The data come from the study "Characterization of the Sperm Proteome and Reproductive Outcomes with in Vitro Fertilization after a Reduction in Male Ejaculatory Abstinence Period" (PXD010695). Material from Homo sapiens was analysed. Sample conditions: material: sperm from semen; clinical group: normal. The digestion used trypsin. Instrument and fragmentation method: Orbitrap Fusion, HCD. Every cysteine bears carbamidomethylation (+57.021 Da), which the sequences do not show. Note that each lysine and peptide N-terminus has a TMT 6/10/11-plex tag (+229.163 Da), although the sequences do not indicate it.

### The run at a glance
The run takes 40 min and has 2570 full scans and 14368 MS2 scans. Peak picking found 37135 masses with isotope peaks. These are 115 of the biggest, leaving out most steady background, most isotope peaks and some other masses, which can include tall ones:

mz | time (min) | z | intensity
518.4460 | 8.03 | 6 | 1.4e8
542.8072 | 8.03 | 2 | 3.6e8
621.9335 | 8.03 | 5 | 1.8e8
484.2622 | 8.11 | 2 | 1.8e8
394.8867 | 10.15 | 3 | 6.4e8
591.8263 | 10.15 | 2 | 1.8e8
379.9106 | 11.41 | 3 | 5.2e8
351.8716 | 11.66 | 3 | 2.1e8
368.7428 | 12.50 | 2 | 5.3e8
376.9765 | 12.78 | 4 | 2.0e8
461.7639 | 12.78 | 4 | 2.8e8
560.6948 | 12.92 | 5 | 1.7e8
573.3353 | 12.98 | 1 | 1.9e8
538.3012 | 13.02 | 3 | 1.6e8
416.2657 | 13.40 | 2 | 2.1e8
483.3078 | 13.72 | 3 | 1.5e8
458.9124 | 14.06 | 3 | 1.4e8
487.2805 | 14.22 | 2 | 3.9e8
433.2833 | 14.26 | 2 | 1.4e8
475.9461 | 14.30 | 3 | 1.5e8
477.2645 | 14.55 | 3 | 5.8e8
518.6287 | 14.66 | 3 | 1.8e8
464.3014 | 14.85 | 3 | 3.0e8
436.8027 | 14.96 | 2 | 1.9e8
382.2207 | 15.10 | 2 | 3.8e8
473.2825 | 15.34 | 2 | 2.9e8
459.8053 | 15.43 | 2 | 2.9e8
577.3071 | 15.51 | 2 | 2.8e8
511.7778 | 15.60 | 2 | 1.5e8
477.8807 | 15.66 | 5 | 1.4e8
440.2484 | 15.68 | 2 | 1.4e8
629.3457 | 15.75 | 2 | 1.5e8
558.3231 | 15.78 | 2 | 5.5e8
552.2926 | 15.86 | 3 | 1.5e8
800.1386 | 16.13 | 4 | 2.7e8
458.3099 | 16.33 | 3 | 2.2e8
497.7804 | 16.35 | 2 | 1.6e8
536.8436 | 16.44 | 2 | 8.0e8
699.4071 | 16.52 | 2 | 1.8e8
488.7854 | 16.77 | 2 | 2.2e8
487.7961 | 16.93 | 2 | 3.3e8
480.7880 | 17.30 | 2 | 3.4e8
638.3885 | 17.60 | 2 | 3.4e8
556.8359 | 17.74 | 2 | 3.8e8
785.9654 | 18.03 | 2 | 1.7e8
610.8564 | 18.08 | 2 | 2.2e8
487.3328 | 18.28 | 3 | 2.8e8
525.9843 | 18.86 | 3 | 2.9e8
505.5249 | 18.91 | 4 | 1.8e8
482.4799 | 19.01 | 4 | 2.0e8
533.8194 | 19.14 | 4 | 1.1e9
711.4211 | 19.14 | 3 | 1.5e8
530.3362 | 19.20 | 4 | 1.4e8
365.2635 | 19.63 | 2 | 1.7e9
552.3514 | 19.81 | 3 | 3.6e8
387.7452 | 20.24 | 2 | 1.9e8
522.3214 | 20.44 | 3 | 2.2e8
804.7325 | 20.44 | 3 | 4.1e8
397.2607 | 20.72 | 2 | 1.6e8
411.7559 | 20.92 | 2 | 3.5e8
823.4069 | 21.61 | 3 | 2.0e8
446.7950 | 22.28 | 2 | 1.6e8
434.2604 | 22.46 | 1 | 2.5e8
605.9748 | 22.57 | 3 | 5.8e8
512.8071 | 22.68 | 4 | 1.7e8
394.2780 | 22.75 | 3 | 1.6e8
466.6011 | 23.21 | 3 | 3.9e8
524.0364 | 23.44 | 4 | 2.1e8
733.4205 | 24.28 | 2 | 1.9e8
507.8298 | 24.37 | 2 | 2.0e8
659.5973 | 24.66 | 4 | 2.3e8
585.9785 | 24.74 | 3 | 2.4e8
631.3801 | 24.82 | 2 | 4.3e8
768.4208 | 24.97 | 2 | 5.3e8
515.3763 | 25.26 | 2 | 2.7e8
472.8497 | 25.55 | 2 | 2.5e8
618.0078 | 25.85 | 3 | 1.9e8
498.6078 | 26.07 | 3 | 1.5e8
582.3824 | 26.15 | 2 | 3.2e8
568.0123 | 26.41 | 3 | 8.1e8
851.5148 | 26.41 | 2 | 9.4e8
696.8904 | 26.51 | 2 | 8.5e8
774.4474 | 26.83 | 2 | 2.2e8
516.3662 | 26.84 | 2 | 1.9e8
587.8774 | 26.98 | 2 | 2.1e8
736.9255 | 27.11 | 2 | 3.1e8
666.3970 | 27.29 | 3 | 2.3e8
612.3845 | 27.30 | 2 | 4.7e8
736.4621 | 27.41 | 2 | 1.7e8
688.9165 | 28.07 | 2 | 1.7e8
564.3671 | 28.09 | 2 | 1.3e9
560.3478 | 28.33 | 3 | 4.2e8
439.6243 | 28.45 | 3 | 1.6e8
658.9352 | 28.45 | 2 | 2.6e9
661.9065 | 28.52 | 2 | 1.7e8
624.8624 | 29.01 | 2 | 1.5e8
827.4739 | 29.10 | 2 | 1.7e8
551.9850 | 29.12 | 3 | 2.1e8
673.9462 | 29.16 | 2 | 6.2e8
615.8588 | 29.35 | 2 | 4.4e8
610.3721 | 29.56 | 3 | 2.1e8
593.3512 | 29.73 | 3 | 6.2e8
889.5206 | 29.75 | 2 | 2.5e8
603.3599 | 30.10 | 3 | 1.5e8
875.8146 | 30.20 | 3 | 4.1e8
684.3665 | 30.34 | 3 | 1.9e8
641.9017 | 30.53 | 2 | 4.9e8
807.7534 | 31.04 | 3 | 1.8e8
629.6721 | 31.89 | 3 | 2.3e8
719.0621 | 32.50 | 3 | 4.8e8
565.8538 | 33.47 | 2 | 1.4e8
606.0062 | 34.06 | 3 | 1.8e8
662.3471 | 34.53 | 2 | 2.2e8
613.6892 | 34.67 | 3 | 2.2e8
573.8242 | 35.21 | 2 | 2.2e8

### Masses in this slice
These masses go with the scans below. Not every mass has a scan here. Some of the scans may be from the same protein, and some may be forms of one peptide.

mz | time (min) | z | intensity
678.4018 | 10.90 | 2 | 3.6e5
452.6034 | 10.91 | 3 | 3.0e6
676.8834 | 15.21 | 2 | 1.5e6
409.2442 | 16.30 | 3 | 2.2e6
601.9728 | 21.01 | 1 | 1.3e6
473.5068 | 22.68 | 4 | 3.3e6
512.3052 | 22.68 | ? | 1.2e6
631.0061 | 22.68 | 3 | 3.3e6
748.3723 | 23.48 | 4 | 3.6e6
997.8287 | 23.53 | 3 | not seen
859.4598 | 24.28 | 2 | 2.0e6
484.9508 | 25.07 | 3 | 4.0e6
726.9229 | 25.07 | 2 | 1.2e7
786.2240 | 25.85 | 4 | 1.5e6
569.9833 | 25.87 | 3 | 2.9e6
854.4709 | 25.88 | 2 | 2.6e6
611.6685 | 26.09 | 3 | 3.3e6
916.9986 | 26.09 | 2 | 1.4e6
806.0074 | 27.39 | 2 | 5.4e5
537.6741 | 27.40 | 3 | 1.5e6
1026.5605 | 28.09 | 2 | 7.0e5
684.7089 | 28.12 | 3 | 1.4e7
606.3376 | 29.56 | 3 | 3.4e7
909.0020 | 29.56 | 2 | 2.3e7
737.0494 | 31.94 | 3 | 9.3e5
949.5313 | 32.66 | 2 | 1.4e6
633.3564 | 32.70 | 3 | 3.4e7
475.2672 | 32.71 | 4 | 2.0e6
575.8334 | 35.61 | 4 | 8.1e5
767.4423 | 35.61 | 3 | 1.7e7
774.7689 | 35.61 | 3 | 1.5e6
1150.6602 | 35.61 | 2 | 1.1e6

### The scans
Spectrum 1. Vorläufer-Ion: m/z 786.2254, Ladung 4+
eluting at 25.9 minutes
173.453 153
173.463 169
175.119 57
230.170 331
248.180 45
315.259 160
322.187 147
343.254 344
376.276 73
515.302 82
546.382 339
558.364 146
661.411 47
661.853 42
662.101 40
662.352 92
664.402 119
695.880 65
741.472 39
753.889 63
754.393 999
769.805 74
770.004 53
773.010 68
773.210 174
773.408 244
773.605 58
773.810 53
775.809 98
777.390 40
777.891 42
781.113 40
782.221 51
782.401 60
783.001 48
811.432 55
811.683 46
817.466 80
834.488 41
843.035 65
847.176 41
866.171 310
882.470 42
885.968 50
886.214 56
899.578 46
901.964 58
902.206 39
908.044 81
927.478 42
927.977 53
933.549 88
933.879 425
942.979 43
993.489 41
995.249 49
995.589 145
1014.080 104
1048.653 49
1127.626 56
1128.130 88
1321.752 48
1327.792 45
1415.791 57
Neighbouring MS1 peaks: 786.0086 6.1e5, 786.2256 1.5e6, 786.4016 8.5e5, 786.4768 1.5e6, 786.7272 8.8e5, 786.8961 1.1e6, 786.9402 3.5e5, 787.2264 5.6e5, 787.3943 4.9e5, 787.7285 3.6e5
ID: IPYVDTQGQLIKPDKPN[+0.9840]GIK
Est. probability: 99%
Marked peaks: y1 at 376.276, y3 at 546.382, y4 at 661.411, y6^2 at 558.364, y8 at 1327.792, y8^2 at 664.402, y9^2 at 843.035, y10^2 at 899.578, y13^2 at 1048.653, y15^3 at 775.809, y17^3 at 847.176, y19^3 at 933.879, b1 at 343.254, b5 at 817.466, b12^2 at 908.044, b14^2 at 1014.080, b17^3 at 866.171, a1 at 315.259, whole tag at 230.170

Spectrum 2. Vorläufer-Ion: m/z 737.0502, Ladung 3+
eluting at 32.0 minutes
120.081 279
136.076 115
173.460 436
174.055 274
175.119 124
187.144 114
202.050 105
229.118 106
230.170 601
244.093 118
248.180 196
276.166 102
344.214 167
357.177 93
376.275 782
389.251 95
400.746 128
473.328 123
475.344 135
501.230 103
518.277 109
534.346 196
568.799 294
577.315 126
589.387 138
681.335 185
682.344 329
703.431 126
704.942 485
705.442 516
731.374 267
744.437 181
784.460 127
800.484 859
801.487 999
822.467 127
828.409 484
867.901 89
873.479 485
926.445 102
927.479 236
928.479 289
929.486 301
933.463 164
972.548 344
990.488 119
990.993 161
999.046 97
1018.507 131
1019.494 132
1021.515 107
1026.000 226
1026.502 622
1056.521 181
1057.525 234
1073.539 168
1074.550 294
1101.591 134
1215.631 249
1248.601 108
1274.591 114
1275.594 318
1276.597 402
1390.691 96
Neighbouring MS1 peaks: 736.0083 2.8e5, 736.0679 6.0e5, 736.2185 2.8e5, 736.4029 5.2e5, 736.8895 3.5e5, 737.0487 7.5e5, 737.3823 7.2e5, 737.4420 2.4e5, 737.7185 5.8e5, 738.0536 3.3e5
ID: no peptide assigned

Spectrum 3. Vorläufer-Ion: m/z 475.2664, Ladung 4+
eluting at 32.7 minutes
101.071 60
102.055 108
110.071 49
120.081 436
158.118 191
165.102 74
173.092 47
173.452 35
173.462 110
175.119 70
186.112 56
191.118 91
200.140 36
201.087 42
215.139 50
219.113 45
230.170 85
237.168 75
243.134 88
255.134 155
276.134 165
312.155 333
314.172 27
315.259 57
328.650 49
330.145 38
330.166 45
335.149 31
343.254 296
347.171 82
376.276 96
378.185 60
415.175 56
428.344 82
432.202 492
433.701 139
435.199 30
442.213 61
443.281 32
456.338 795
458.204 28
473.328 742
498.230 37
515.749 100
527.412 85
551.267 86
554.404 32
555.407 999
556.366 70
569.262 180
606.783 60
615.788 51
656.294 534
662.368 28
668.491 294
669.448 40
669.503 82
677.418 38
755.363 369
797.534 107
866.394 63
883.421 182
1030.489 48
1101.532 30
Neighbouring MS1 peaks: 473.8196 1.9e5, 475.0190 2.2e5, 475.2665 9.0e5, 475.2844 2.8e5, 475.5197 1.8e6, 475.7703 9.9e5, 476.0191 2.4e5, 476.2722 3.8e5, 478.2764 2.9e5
ID: LLVLEAFQVSHPCR
Est. probability: 90%
Marked peaks: y1 at 175.119, y2 at 335.149, y3 at 432.202, y4 at 569.262, y5 at 656.294, y5^2 at 328.650, y6 at 755.363, y6^2 at 378.185, y7 at 883.421, y7^2 at 442.213, y8 at 1030.489, y8^2 at 515.749, y9 at 1101.532, y9^2 at 551.267, y10^2 at 615.788, b1 at 343.254, b2 at 456.338, b3 at 555.407, b4 at 668.491, b5 at 797.534, y3-17 at 415.175, y7-17 at 866.394, y7-17^2 at 433.701, y10-18^2 at 606.783, a1 at 315.259, a2 at 428.344, a3 at 527.412, internal EA-28 at 173.092, internal AF-28 at 191.118, internal EA at 201.087, internal LE-28 at 215.139, internal AF at 219.113, internal LE at 243.134, internal FQ at 276.134, internal LEA at 314.172, internal AFQ at 347.171, Q immonium at 101.071, E immonium at 102.055, H immonium at 110.071, F immonium at 120.081, whole tag at 230.170

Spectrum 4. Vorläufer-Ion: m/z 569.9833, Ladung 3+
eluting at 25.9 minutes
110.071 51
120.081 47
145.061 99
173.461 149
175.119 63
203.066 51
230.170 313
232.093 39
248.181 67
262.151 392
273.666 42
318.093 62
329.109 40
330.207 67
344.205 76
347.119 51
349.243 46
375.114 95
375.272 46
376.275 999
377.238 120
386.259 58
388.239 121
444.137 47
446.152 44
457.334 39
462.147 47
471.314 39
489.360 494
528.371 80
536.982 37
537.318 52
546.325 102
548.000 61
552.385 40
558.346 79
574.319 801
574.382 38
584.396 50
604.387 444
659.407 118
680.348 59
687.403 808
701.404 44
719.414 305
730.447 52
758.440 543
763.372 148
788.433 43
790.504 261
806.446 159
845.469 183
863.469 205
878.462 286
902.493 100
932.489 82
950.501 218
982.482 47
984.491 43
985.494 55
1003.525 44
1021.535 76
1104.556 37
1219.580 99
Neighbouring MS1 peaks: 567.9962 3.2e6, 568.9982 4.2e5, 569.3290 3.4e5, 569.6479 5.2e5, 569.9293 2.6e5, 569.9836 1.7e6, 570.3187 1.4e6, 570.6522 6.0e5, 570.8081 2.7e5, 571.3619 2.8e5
ID: GTWLASGSDDLK
Est. probability: 99%
Marked peaks: y1 at 376.275, y2 at 489.360, y3 at 604.387, y4 at 719.414, y5 at 806.446, y6 at 863.469, y7 at 950.501, y8 at 1021.535, b2 at 388.239, b3 at 574.319, b4 at 687.403, b5 at 758.440, b6 at 845.469, b7 at 902.493, b9 at 1104.556, b10 at 1219.580, y4-18 at 701.404, y5-18 at 788.433, y7-18 at 932.489, y8-18 at 1003.525, a3 at 546.325, a4 at 659.407, a5 at 730.447, internal SG at 145.061, internal SD at 203.066, internal SGS at 232.093, internal SDD at 318.093, internal SGSD at 347.119, internal GSDD at 375.114, whole tag at 230.170

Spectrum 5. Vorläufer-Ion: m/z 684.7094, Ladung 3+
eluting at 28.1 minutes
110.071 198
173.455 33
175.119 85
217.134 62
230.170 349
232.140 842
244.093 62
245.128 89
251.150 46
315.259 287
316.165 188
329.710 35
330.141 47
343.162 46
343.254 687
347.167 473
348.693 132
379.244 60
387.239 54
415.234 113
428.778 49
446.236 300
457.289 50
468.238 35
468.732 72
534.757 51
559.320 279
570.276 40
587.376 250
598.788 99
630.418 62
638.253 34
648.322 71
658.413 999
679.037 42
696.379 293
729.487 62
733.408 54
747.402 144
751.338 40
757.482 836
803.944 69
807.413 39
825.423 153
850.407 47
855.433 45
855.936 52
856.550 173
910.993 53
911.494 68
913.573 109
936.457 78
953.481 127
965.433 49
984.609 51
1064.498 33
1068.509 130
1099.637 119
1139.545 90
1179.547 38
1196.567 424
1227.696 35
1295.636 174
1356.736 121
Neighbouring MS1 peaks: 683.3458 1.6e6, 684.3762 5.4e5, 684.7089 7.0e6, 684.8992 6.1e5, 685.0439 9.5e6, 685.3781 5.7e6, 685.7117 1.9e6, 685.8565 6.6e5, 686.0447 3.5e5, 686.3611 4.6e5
ID: IPFAVVGADQEHLVNGR picked at isotope +1
Est. probability: 90%
Marked peaks: y1 at 175.119, y2 at 232.140, b1 at 343.254, b3 at 587.376, b4 at 658.413, b5 at 757.482, b6 at 856.550, b7 at 913.573, b8 at 984.609, b9 at 1099.637, b10 at 1227.696, b11 at 1356.736, b12^2 at 747.402, b13^2 at 803.944, y7-17 at 807.413, y8-17^2 at 468.238, a1 at 315.259, a4 at 630.418, a5 at 729.487, internal PF-28 at 217.134, internal DQ at 244.093, internal PF at 245.128, internal HL at 251.150, internal PFA at 316.165, internal VGAD at 343.162, internal PFAV at 415.234, H immonium at 110.071, whole tag at 230.170

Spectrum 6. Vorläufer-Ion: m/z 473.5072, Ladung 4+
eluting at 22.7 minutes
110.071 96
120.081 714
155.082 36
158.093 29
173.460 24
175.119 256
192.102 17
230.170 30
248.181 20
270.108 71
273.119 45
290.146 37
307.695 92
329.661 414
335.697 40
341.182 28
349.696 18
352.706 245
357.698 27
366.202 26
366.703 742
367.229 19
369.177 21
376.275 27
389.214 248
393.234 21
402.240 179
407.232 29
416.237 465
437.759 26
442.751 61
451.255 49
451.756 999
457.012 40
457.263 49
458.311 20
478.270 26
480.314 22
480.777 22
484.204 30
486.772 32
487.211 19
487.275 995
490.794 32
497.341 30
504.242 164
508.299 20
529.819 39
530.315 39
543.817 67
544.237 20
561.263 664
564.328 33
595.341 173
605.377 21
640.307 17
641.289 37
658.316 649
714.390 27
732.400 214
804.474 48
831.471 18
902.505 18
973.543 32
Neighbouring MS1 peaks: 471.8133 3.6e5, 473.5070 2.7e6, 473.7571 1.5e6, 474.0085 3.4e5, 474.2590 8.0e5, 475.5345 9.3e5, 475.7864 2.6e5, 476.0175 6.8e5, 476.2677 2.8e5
ID: HLDHVAALFPGDVDR
Est. probability: 99%
Marked peaks: y1 at 175.119, y2 at 290.146, y3 at 389.214, y4 at 504.242, y5 at 561.263, y6 at 658.316, y6^2 at 329.661, b1 at 367.229, b2 at 480.314, b3 at 595.341, b4 at 732.400, b4^2 at 366.703, b5 at 831.471, b5^2 at 416.237, b6 at 902.505, b6^2 at 451.756, b7 at 973.543, b7^2 at 487.275, b8^2 at 543.817, y1-17 at 158.093, y2-17 at 273.119, y4-17 at 487.211, y5-17 at 544.237, y6-18 at 640.307, y6-17 at 641.289, b4-18 at 714.390, b4-18^2 at 357.698, b5-18^2 at 407.232, b6-18^2 at 442.751, b7-18^2 at 478.270, internal PG at 155.082, internal PGD at 270.108, internal PGDV at 369.177, internal PGDVD at 484.204, H immonium at 110.071, F immonium at 120.081, whole tag at 230.170

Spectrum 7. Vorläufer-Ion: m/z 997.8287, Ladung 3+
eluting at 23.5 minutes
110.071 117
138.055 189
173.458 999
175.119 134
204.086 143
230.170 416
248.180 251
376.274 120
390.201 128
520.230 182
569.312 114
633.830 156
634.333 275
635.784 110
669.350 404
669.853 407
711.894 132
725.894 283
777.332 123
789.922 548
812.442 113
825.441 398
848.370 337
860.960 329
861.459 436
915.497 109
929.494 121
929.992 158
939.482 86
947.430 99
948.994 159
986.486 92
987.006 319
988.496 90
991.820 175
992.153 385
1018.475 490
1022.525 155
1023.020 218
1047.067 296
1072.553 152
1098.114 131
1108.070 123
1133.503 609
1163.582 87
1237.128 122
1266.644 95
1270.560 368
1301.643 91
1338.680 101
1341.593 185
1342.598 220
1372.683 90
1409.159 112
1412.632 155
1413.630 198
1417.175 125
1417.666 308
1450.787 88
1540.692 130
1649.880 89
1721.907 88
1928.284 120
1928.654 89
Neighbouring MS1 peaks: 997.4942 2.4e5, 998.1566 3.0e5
ID: CFEKNEAIQAAHDAVAQEGQCR picked at isotope +1
Est. probability: 99%
Marked peaks: y1 at 175.119, y4 at 520.230, y6 at 777.332, y7 at 848.370, y8 at 947.430, y9 at 1018.475, y10 at 1133.503, y11 at 1270.560, y11^2 at 635.784, y12 at 1341.593, y13 at 1412.632, y14 at 1540.692, b1 at 390.201, b5^2 at 569.312, b6 at 1266.644, b6^2 at 633.830, b7^2 at 669.350, b8 at 1450.787, b8^2 at 725.894, b9^2 at 789.922, b10 at 1649.880, b10^2 at 825.441, b11^2 at 860.960, b12^2 at 929.494, b13^2 at 987.006, b14^2 at 1022.525, parent-17^3 at 991.820, H immonium at 110.071, whole tag at 230.170, b6^2 iso1 at 634.333, b7^2 iso1 at 669.853, b11^2 iso1 at 861.459, b12^2 iso1 at 929.992, parent-17^3 iso1 at 992.153, b14^2 iso1 at 1023.020, y12 iso1 at 1342.598, y13 iso1 at 1413.630

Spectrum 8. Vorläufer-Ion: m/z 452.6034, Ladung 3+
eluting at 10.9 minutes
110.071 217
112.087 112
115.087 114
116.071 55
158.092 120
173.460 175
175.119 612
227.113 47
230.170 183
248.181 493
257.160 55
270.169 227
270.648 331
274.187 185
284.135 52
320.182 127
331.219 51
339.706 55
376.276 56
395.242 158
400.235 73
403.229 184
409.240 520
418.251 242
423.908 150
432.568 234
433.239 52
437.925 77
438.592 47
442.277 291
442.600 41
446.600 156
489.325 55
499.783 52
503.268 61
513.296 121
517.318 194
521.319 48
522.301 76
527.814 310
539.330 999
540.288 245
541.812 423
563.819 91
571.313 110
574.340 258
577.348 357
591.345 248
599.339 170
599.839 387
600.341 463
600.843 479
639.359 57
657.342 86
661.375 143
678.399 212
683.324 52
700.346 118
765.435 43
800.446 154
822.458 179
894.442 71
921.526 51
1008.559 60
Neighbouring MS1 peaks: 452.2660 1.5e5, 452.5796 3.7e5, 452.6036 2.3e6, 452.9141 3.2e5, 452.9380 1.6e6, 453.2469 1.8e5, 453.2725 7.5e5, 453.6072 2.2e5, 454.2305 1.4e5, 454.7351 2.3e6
ID: TSVGSRPPAVR
Est. probability: 99%
Marked peaks: y1 at 175.119, y2 at 274.187, y4 at 442.277, y5 at 539.330, y5^2 at 270.169, y10^2 at 513.296, b1 at 331.219, b2 at 418.251, b3 at 517.318, b4 at 574.340, b5 at 661.375, b6^2 at 409.240, b9^2 at 541.812, b10^2 at 591.345, y1-17 at 158.092, y2-17 at 257.160, y5-17 at 522.301, y6-17 at 678.399, y6-17^2 at 339.706, y7-17 at 765.435, y8-17 at 822.458, y9-17 at 921.526, y10-17 at 1008.559, b2-18 at 400.235, b6-17 at 800.446, a3 at 489.325, parent-18^3 at 446.600, R-17 immonium at 112.087, whole tag at 230.170

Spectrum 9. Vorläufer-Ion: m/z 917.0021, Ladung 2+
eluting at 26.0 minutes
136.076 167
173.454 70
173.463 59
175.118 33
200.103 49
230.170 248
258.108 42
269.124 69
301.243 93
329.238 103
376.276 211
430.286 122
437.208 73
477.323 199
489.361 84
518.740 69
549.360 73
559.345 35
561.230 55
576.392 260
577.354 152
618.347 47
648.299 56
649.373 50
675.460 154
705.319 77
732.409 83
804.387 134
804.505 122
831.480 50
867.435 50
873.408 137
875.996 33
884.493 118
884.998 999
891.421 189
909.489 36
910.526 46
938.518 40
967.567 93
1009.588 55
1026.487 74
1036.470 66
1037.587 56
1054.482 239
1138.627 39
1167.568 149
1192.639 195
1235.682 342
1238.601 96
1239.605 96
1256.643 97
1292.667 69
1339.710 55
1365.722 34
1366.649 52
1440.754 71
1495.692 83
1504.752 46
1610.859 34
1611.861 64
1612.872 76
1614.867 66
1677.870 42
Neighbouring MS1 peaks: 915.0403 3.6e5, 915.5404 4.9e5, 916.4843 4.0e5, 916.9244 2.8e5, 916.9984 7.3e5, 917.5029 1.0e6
ID: VTFPTYVM[+15.9949]GDTK
Est. probability: 99%
Marked peaks: y1 at 376.276, y2 at 477.323, y4 at 649.373, y9 at 1256.643, y11 at 1504.752, b1 at 329.238, b2 at 430.286, b3 at 577.354, b6 at 938.518, b7 at 1037.587, y5-64 at 732.409, y6-64 at 831.480, y9-64 at 1192.639, y9-17 at 1239.605, y10-64 at 1339.710, y11-64 at 1440.754, b3-18 at 559.345, b10-64 at 1292.667, a1 at 301.243, a3 at 549.360, a6 at 910.526, a7 at 1009.588, parent-64^2 at 884.998, Y immonium at 136.076, whole tag at 230.170

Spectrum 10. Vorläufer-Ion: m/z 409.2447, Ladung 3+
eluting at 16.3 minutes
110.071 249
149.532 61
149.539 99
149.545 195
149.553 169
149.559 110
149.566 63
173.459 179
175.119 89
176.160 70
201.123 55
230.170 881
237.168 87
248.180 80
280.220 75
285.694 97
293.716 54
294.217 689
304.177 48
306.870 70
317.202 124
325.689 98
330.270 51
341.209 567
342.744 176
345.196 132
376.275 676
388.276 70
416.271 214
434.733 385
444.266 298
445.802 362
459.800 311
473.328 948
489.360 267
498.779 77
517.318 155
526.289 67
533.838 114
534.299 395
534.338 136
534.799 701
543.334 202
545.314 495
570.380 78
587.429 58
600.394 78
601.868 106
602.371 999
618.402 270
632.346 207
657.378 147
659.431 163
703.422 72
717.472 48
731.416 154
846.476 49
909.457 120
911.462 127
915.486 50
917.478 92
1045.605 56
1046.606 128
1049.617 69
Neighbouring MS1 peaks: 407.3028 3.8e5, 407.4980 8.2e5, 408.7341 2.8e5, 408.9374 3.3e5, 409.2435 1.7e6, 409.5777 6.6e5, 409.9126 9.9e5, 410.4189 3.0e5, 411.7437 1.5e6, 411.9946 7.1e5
ID: unidentified

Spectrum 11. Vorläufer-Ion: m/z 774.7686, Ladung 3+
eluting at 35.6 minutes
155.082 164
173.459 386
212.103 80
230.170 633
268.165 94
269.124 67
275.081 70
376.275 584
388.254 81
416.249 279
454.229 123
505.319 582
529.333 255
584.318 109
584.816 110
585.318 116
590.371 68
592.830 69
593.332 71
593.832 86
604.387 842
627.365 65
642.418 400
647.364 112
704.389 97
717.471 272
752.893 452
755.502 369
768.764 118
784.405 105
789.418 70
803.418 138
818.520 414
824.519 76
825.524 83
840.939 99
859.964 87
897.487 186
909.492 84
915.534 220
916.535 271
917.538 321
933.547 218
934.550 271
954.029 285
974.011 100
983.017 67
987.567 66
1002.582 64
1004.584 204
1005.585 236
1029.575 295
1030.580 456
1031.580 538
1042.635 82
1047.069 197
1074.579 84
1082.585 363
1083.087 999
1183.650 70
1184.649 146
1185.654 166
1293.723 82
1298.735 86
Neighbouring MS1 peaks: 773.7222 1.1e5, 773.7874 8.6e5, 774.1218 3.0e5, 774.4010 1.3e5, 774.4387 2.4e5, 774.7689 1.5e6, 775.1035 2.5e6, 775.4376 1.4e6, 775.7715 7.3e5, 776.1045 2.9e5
ID: unknown

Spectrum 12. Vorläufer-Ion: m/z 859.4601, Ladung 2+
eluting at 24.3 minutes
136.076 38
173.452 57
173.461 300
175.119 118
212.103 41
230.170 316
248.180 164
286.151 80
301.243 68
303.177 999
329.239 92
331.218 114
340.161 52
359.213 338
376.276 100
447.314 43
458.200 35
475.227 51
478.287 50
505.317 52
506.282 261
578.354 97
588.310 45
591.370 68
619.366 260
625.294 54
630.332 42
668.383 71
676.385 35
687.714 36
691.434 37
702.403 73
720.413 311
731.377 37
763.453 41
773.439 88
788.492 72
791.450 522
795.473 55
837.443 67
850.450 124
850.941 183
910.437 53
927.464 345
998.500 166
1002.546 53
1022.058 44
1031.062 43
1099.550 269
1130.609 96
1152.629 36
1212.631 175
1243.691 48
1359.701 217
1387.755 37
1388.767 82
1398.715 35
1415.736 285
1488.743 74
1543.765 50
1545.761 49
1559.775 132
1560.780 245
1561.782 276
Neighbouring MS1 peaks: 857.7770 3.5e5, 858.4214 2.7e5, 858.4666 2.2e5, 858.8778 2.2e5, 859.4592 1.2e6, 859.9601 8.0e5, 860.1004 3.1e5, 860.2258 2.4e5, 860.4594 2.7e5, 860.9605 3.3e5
ID: EFLTAPNQLGDQR
Est. probability: 99%
Marked peaks: y1 at 175.119, y2 at 303.177, y4 at 475.227, y5 at 588.310, y8 at 927.464, y9 at 998.500, y10 at 1099.550, y11 at 1212.631, y12 at 1359.701, b1 at 359.213, b2 at 506.282, b3 at 619.366, b4 at 720.413, b5 at 791.450, b7 at 1002.546, b8 at 1130.609, b9 at 1243.691, b11 at 1415.736, y2-17 at 286.151, y4-17 at 458.200, y8-17 at 910.437, b4-18 at 702.403, b5-18 at 773.439, b11-17 at 1398.715, a1 at 331.218, a2 at 478.287, a3 at 591.370, a5 at 763.453, parent-18^2 at 850.450, parent-17^2 at 850.941, internal PN at 212.103, internal PNQ at 340.161, internal PNQLGD at 625.294, whole tag at 230.170

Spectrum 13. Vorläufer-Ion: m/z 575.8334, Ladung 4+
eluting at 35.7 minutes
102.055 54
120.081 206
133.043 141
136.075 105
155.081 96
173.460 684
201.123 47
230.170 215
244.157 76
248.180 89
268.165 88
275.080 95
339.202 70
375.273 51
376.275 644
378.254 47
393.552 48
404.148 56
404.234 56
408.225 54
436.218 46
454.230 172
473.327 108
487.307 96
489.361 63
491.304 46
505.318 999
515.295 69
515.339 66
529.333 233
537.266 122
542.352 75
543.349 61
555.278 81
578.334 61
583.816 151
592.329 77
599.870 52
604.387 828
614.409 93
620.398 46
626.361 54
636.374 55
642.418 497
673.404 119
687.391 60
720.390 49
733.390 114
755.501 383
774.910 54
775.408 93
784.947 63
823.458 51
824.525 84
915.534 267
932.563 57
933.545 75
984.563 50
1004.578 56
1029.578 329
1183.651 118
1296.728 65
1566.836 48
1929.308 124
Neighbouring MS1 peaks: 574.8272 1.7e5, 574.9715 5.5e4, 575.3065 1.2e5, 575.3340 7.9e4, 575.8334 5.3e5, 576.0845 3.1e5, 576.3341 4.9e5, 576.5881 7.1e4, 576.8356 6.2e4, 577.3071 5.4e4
ID: WLLLCNPGLADTIVEK
Est. probability: 99%
Marked peaks: y1 at 376.275, y2 at 505.318, y3 at 604.387, y6 at 933.545, y7 at 1004.578, y10^2 at 636.374, b2 at 529.333, b3 at 642.418, b4 at 755.501, b5 at 915.534, b6 at 1029.578, b8 at 1183.651, b9 at 1296.728, y2-18 at 487.307, y2-18^2 at 244.157, internal PG at 155.081, internal PGL at 268.165, internal CN at 275.080, internal PGLA at 339.202, internal PGLAD at 454.230, internal PGLADT at 555.278, E immonium at 102.055, C(cam) immonium at 133.043, whole tag at 230.170

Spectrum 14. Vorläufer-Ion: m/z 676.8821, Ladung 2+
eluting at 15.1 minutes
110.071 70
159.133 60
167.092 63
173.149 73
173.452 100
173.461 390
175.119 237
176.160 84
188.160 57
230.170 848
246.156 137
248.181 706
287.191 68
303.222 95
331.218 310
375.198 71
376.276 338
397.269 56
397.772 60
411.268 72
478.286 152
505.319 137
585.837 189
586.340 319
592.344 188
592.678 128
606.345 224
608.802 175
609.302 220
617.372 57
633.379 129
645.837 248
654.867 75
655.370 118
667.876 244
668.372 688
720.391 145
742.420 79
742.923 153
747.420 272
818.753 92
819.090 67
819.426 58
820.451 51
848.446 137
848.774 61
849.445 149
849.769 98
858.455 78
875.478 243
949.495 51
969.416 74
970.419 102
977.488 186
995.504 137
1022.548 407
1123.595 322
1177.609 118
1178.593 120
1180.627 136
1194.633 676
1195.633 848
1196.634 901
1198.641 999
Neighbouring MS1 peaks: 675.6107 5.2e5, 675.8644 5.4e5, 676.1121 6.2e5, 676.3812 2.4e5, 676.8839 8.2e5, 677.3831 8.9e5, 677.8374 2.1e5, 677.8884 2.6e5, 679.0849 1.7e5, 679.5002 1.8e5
ID: TFQNQEK
Est. probability: 99%
Marked peaks: y1 at 376.276, y2 at 505.319, y3 at 633.379, y4 at 747.420, y5 at 875.478, y6 at 1022.548, b1 at 331.218, b2 at 478.286, b3 at 606.345, b4 at 720.391, b5 at 848.446, b6 at 977.488, y5-17 at 858.455, a1 at 303.222, a5 at 820.451, a6 at 949.495, parent-18^2 at 667.876, parent-17^2 at 668.372, whole tag at 230.170, b5 iso1 at 849.445

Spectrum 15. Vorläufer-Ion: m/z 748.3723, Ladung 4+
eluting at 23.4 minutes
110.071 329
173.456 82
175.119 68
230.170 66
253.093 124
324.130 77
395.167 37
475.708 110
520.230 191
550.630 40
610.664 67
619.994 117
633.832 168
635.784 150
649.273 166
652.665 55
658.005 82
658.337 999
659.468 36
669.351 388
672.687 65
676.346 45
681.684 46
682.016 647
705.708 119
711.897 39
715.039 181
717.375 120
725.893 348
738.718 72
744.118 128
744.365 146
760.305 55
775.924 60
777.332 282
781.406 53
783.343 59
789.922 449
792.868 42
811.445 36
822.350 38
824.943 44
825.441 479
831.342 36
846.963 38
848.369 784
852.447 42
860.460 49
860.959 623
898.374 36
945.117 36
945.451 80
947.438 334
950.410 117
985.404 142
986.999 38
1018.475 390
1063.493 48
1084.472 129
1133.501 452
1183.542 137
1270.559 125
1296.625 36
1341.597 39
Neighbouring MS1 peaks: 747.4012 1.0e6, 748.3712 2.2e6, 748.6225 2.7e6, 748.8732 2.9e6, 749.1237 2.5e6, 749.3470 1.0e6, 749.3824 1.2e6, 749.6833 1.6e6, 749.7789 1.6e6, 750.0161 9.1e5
ID: CFEKNEAIQAAHDAVAQEGQCR
Est. probability: 99%
Marked peaks: y1 at 175.119, y4 at 520.230, y5 at 649.273, y6 at 777.332, y7 at 848.369, y8 at 947.438, y9 at 1018.475, y10 at 1133.501, y11 at 1270.559, y11^2 at 635.784, y12 at 1341.597, b6^2 at 633.832, b7^2 at 669.351, b8^2 at 725.893, b9^2 at 789.922, b10^2 at 825.441, b11^2 at 860.959, b12^3 at 619.994, b13^2 at 986.999, b13^3 at 658.337, b14^3 at 682.016, b15^3 at 715.039, b16^3 at 738.718, b17^3 at 781.406, y6-17 at 760.305, y7-17 at 831.342, b8-17^2 at 717.375, b11-17^2 at 852.447, parent-17^4 at 744.118, internal HD at 253.093, internal AHD at 324.130, internal AAHD at 395.167, H immonium at 110.071, whole tag at 230.170, parent-17^4 iso1 at 744.365

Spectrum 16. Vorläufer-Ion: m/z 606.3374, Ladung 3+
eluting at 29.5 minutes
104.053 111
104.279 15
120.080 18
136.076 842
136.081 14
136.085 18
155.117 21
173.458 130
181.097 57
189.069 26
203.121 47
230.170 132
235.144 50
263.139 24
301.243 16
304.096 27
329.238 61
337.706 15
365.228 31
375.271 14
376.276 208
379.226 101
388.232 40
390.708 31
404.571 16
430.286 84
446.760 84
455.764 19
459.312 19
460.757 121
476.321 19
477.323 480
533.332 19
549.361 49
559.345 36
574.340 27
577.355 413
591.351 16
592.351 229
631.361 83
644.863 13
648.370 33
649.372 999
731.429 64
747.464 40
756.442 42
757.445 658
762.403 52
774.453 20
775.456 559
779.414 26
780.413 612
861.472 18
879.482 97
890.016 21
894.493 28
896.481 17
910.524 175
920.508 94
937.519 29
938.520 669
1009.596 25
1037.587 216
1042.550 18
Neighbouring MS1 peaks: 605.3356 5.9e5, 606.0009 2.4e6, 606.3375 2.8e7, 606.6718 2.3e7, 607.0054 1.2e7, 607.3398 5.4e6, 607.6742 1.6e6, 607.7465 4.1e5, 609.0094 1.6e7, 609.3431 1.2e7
Against scan 9, this peptide measures about 16.00 Da lighter. Shared peaks include scan 9's b1, b2, b3, b6, b7, y1, y2 and y4.
ID: VTFPTYVMGDTK
Est. probability: 99%
Marked peaks: y1 at 376.276, y2 at 477.323, y3 at 592.351, y4 at 649.372, y5 at 780.413, y5^2 at 390.708, y6 at 879.482, y7 at 1042.550, b1 at 329.238, b2 at 430.286, b3 at 577.355, b5 at 775.456, b6 at 938.520, b7 at 1037.587, y2-18 at 459.312, y3-18 at 574.340, y4-18 at 631.361, y5-18 at 762.403, y6-18 at 861.472, b3-18 at 559.345, b5-18 at 757.445, b6-18 at 920.508, a1 at 301.243, a3 at 549.361, a5 at 747.464, a6 at 910.524, a7 at 1009.596, internal MG at 189.069, internal YV-28 at 235.144, internal YV at 263.139, internal MGD at 304.096, M immonium at 104.053, F immonium at 120.080, Y immonium at 136.076, whole tag at 230.170

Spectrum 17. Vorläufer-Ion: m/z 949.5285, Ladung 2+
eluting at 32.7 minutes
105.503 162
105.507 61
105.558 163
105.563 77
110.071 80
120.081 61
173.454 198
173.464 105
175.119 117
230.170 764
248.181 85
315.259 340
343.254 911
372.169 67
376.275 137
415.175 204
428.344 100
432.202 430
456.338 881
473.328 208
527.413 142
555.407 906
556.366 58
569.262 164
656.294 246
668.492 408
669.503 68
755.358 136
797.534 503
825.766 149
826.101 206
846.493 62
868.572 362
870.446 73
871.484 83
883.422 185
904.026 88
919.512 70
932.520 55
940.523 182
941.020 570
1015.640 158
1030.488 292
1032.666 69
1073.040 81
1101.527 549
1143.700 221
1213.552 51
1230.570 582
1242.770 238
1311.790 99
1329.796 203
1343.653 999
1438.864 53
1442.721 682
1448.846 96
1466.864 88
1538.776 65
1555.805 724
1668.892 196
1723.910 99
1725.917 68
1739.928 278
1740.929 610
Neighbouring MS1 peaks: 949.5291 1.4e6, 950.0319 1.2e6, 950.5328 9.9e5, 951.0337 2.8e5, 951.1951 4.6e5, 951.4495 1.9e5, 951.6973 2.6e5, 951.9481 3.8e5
Same neutral mass as scan 3, at another charge and at about the same time. The peaks in common include that scan's y1, y3, y4, y5, y6, y7, y8 and y9.
ID: LLVLEAFQVSHPCR
Est. probability: 99%
Marked peaks: y1 at 175.119, y3 at 432.202, y4 at 569.262, y5 at 656.294, y6 at 755.358, y7 at 883.422, y8 at 1030.488, y9 at 1101.527, y10 at 1230.570, y11 at 1343.653, y12 at 1442.721, y13 at 1555.805, b1 at 343.254, b2 at 456.338, b3 at 555.407, b4 at 668.492, b5 at 797.534, b6 at 868.572, b7 at 1015.640, b8 at 1143.700, b9 at 1242.770, b10 at 1329.796, b11 at 1466.864, y3-17 at 415.175, y10-17 at 1213.552, y13-17 at 1538.776, b10-18 at 1311.790, b11-18 at 1448.846, a1 at 315.259, a2 at 428.344, a3 at 527.413, a11 at 1438.864, parent-18^2 at 940.523, parent-17^2 at 941.020, H immonium at 110.071, F immonium at 120.081, whole tag at 230.170

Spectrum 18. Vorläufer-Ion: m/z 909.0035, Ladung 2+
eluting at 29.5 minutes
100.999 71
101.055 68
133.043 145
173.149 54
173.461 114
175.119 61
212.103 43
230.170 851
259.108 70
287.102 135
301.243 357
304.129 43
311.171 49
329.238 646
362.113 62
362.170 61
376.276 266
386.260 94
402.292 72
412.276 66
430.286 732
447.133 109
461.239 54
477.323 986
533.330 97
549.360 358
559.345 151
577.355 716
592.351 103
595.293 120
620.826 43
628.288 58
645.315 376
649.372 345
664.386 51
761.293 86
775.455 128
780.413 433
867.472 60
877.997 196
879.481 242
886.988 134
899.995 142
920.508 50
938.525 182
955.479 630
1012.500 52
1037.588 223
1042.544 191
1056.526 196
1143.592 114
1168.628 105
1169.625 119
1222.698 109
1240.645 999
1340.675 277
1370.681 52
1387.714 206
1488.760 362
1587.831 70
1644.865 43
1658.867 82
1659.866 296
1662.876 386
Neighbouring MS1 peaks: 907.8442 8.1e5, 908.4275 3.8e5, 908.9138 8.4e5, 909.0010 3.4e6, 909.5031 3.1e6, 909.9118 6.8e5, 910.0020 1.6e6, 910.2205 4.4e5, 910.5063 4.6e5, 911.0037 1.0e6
Same neutral mass as scan 16, at another charge and at about the same time. Recurring here: that scan's b7, y1, y2, y3, y4, y5, y6 and y7.
ID: VTFPTYVMGDTK
Est. probability: 99%
Marked peaks: y1 at 376.276, y2 at 477.323, y3 at 592.351, y4 at 649.372, y5 at 780.413, y6 at 879.481, y7 at 1042.544, y8 at 1143.592, y9 at 1240.645, y9^2 at 620.826, y10 at 1387.714, y11 at 1488.760, b1 at 329.238, b2 at 430.286, b3 at 577.355, b5 at 775.455, b6 at 938.525, b7 at 1037.588, b8 at 1168.628, b10 at 1340.675, y10-17 at 1370.681, b2-18 at 412.276, b3-18 at 559.345, b6-18 at 920.508, a1 at 301.243, a2 at 402.292, a3 at 549.360, parent-18^2 at 899.995, internal PTY at 362.170, internal PTYV at 461.239, whole tag at 230.170, b8 iso1 at 1169.625

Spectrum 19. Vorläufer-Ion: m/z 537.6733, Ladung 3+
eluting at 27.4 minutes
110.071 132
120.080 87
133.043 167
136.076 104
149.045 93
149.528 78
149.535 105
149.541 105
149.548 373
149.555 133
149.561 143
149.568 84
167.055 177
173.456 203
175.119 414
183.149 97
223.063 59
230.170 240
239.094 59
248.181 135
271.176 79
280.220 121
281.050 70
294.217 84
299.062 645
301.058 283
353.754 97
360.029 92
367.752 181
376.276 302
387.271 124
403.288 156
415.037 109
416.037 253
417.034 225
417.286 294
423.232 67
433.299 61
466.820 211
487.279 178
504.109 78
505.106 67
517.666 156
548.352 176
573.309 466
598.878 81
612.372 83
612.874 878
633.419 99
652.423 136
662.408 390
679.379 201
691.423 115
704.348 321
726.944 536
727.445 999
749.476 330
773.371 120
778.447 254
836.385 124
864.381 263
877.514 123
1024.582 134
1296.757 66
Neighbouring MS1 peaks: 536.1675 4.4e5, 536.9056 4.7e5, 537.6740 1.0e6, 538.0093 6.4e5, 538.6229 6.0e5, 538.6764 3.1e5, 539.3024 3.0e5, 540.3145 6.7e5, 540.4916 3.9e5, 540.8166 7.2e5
ID: KFVVYEVLR
Est. probability: 99%
Marked peaks: y1 at 175.119, y3 at 387.271, y5 at 679.379, y6 at 778.447, y7 at 877.514, y8 at 1024.582, b1^2 at 294.217, b2^2 at 367.752, b3^2 at 417.286, b4^2 at 466.820, b5^2 at 548.352, b6^2 at 612.874, b7^2 at 662.408, y2-17 at 271.176, F immonium at 120.080, Y immonium at 136.076, whole tag at 230.170
Likely co-fragmented peptide: DLDMCPLYK/3 at m/z 538.29, with y1 at 376.276, b3 at 573.309, y3 at 652.423, b4 at 704.348, y4 at 749.476, b5 at 864.381

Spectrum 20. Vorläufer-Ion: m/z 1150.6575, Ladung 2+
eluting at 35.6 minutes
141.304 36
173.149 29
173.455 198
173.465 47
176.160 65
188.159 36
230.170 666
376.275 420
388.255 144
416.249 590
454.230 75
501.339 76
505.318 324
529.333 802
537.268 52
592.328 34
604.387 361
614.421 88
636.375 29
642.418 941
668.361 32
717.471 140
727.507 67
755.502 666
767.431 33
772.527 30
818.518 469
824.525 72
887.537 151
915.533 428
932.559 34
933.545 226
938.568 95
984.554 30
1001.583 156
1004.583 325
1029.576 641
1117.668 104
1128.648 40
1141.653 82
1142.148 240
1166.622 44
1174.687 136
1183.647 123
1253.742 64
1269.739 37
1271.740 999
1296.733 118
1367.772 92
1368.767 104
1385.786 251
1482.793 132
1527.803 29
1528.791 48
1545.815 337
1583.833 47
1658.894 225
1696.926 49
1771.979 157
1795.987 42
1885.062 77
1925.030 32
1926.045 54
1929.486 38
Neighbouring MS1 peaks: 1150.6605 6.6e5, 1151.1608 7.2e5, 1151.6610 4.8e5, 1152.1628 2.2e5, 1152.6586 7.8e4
Same neutral mass as scan 13, at another charge and at about the same time. Recurring here: scan 13's b8, b9, y1, y2, y3, y6, y7 and y10^2.
ID: WLLLCNPGLADTIVEK
Est. probability: 99%
Marked peaks: y1 at 376.275, y2 at 505.318, y3 at 604.387, y4 at 717.471, y5 at 818.518, y6 at 933.545, y7 at 1004.583, y8 at 1117.668, y9 at 1174.687, y10 at 1271.740, y10^2 at 636.375, y11 at 1385.786, y12 at 1545.815, y13 at 1658.894, y14 at 1771.979, y15 at 1885.062, b1 at 416.249, b2 at 529.333, b3 at 642.418, b4 at 755.502, b5 at 915.533, b6 at 1029.576, b8 at 1183.647, b9 at 1296.733, b10 at 1367.772, b11 at 1482.793, b12 at 1583.833, b13 at 1696.926, b14 at 1795.987, b15 at 1925.030, y11-17 at 1368.767, y12-18 at 1527.803, y12-17 at 1528.791, b8-17 at 1166.622, a1 at 388.255, a2 at 501.339, a3 at 614.421, a4 at 727.507, a5 at 887.537, a6 at 1001.583, parent-18^2 at 1141.653, parent-17^2 at 1142.148, internal PGLAD at 454.230, whole tag at 230.170, b15 iso1 at 1926.045

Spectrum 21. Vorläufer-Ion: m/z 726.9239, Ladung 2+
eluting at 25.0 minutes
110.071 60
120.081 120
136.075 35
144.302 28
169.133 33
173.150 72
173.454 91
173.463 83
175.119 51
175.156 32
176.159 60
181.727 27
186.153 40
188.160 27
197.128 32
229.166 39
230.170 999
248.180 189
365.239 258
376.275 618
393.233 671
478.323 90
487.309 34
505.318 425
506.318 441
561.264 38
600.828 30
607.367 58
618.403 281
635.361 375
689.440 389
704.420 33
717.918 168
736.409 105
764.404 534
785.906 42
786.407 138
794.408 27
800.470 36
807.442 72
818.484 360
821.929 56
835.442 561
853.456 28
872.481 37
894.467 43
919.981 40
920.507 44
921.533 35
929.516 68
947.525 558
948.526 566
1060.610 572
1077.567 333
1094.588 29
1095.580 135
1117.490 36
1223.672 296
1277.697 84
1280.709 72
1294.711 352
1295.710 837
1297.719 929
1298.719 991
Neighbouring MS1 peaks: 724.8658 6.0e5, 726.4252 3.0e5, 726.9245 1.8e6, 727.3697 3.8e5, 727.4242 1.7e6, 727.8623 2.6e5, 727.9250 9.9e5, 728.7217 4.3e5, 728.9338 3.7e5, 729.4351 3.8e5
ID: YIEEAIEK
Est. probability: 99%
Marked peaks: y1 at 376.275, y2 at 505.318, y3 at 618.403, y4 at 689.440, y5 at 818.484, y6 at 947.525, y7 at 1060.610, b1 at 393.233, b2 at 506.318, b3 at 635.361, b4 at 764.404, b5 at 835.442, b6 at 948.526, b7 at 1077.567, y2-18 at 487.309, y5-18 at 800.470, y6-18 at 929.516, a1 at 365.239, a2 at 478.323, a3 at 607.367, a4 at 736.409, a5 at 807.442, parent-18^2 at 717.918, Y immonium at 136.075, whole tag at 230.170

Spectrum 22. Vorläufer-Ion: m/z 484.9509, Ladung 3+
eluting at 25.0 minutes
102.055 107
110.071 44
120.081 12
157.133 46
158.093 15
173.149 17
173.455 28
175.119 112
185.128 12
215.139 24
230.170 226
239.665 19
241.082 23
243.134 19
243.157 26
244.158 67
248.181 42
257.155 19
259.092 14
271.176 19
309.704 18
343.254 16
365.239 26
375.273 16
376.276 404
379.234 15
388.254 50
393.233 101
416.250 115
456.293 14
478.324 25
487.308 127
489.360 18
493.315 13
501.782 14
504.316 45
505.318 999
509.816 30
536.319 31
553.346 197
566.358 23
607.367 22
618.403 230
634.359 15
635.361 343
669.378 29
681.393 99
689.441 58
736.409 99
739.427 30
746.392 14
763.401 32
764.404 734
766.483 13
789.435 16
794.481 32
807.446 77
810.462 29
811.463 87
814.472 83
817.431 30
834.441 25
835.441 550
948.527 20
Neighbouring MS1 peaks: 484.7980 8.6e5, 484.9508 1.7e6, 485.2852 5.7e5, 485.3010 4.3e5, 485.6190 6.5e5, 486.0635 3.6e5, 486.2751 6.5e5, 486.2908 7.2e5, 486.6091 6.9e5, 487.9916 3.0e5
The same neutral mass as scan 21, in a different charge state and at about the same time. Recurring here: that scan's b3, b4, b5, b6, y1, y2, y3 and y4.
ID: YIEEAIEK
Est. probability: 99%
Marked peaks: y1 at 376.276, y2 at 505.318, y3 at 618.403, y3^2 at 309.704, y4 at 689.441, b1 at 393.233, b3 at 635.361, b4 at 764.404, b5 at 835.441, b6 at 948.527, y2-18 at 487.308, y2-18^2 at 244.158, b4-18 at 746.392, b5-18 at 817.431, a1 at 365.239, a2 at 478.324, a3 at 607.367, a4 at 736.409, a5 at 807.446, internal AI-28 at 157.133, internal AI at 185.128, internal IE-28 at 215.139, internal EE-18 at 241.082, internal IE at 243.134, internal EE at 259.092, E immonium at 102.055, whole tag at 230.170

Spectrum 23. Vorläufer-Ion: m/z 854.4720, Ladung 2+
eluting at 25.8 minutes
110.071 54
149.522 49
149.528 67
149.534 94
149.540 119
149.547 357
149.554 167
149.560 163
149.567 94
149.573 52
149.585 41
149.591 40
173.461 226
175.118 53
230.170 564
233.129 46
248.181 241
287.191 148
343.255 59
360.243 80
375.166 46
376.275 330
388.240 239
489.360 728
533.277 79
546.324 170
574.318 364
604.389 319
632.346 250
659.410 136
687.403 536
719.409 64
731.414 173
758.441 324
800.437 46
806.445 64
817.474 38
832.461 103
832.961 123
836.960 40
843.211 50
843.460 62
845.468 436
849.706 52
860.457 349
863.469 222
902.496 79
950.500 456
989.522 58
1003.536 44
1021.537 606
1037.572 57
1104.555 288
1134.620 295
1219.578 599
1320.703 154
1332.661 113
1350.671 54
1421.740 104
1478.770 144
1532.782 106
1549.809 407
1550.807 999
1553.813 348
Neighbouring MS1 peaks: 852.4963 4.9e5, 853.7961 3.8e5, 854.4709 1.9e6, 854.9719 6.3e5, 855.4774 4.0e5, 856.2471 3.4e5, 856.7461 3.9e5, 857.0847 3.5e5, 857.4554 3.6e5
Same neutral mass as scan 4, in a different charge state and at about the same time. The peaks in common include that scan's y1, y2, y3, y4, y5, y6, y7 and y8.
ID: GTWLASGSDDLK
Est. probability: 99%
Marked peaks: y1 at 376.275, y2 at 489.360, y3 at 604.389, y4 at 719.409, y5 at 806.445, y6 at 863.469, y7 at 950.500, y8 at 1021.537, y9 at 1134.620, y10 at 1320.703, y11 at 1421.740, b1 at 287.191, b2 at 388.240, b3 at 574.318, b4 at 687.403, b5 at 758.441, b6 at 845.468, b7 at 902.496, b8 at 989.522, b9 at 1104.555, b10 at 1219.578, b11 at 1332.661, y8-18 at 1003.536, a2 at 360.243, a3 at 546.324, a4 at 659.410, a6 at 817.474, whole tag at 230.170

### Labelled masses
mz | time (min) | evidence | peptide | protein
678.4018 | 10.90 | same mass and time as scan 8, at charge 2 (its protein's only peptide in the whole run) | TSVGSRPPAVR | FSD1L (rests on one peptide)
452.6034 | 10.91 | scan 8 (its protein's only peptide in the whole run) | TSVGSRPPAVR | FSD1L (rests on one peptide)
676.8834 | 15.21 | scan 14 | TFQNQEK | MROH2B
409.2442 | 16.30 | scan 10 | unlabelled | -
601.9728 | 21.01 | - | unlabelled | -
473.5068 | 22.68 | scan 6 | HLDHVAALFPGDVDR | PYGB
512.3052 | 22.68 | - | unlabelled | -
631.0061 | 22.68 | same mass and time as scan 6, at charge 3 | HLDHVAALFPGDVDR | PYGB
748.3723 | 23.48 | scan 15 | CFEKNEAIQAAHDAVAQEGQCR | UCHL1
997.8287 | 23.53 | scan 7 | CFEKNEAIQAAHDAVAQEGQCR picked at isotope +1 | UCHL1
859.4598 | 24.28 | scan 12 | EFLTAPNQLGDQR | MROH2B
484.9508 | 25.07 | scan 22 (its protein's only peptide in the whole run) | YIEEAIEK | GLUL (rests on one peptide)
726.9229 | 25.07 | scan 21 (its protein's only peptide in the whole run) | YIEEAIEK | GLUL (rests on one peptide)
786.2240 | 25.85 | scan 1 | IPYVDTQGQLIKPDKPN[+0.9840]GIK | UAP1
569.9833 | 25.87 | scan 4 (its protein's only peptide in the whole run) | GTWLASGSDDLK | DCAF8 (rests on one peptide)
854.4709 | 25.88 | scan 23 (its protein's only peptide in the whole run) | GTWLASGSDDLK | DCAF8 (rests on one peptide)
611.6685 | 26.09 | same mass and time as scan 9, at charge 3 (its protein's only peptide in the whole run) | VTFPTYVM[+15.9949]GDTK | CABYR (rests on one peptide)
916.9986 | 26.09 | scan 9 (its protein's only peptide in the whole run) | VTFPTYVM[+15.9949]GDTK | CABYR (rests on one peptide)
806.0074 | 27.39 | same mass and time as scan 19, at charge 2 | KFVVYEVLR | UAP1
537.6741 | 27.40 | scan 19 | KFVVYEVLR | UAP1
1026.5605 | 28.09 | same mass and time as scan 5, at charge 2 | IPFAVVGADQEHLVNGR picked at isotope +1 | -
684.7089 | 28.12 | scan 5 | IPFAVVGADQEHLVNGR picked at isotope +1 | -
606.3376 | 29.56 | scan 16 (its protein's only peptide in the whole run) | VTFPTYVMGDTK | CABYR (rests on one peptide)
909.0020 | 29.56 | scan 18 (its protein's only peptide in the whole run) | VTFPTYVMGDTK | CABYR (rests on one peptide)
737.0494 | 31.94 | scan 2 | unlabelled | -
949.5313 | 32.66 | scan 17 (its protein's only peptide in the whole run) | LLVLEAFQVSHPCR | GSTZ1 (rests on one peptide)
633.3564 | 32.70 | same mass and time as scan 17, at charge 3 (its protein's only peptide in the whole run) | LLVLEAFQVSHPCR | GSTZ1 (rests on one peptide)
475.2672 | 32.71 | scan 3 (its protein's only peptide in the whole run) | LLVLEAFQVSHPCR | GSTZ1 (rests on one peptide)
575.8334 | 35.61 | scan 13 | WLLLCNPGLADTIVEK | PYGB
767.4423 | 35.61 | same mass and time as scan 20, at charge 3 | WLLLCNPGLADTIVEK | PYGB
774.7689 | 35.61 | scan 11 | unlabelled | -
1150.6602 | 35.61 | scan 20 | WLLLCNPGLADTIVEK | PYGB

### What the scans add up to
- Scans 1 and 19: 2 peptides of UDP-N-acetylhexosamine pyrophosphorylase (UAP1, Q16222). These scans cover residues 358-377 and 391-399 of its 522 residues.
- Scans 6, 13 and 20: 2 peptides of Glycogen phosphorylase, brain form (PYGB, P11216). These scans cover residues 411-425 and 492-507 of its 843 residues.
- Scans 12 and 14: 2 peptides of Maestro heat-like repeat-containing protein family member 2B (MROH2B, Q7Z745). These scans cover residues 638-650 and 674-680 of its 1585 residues.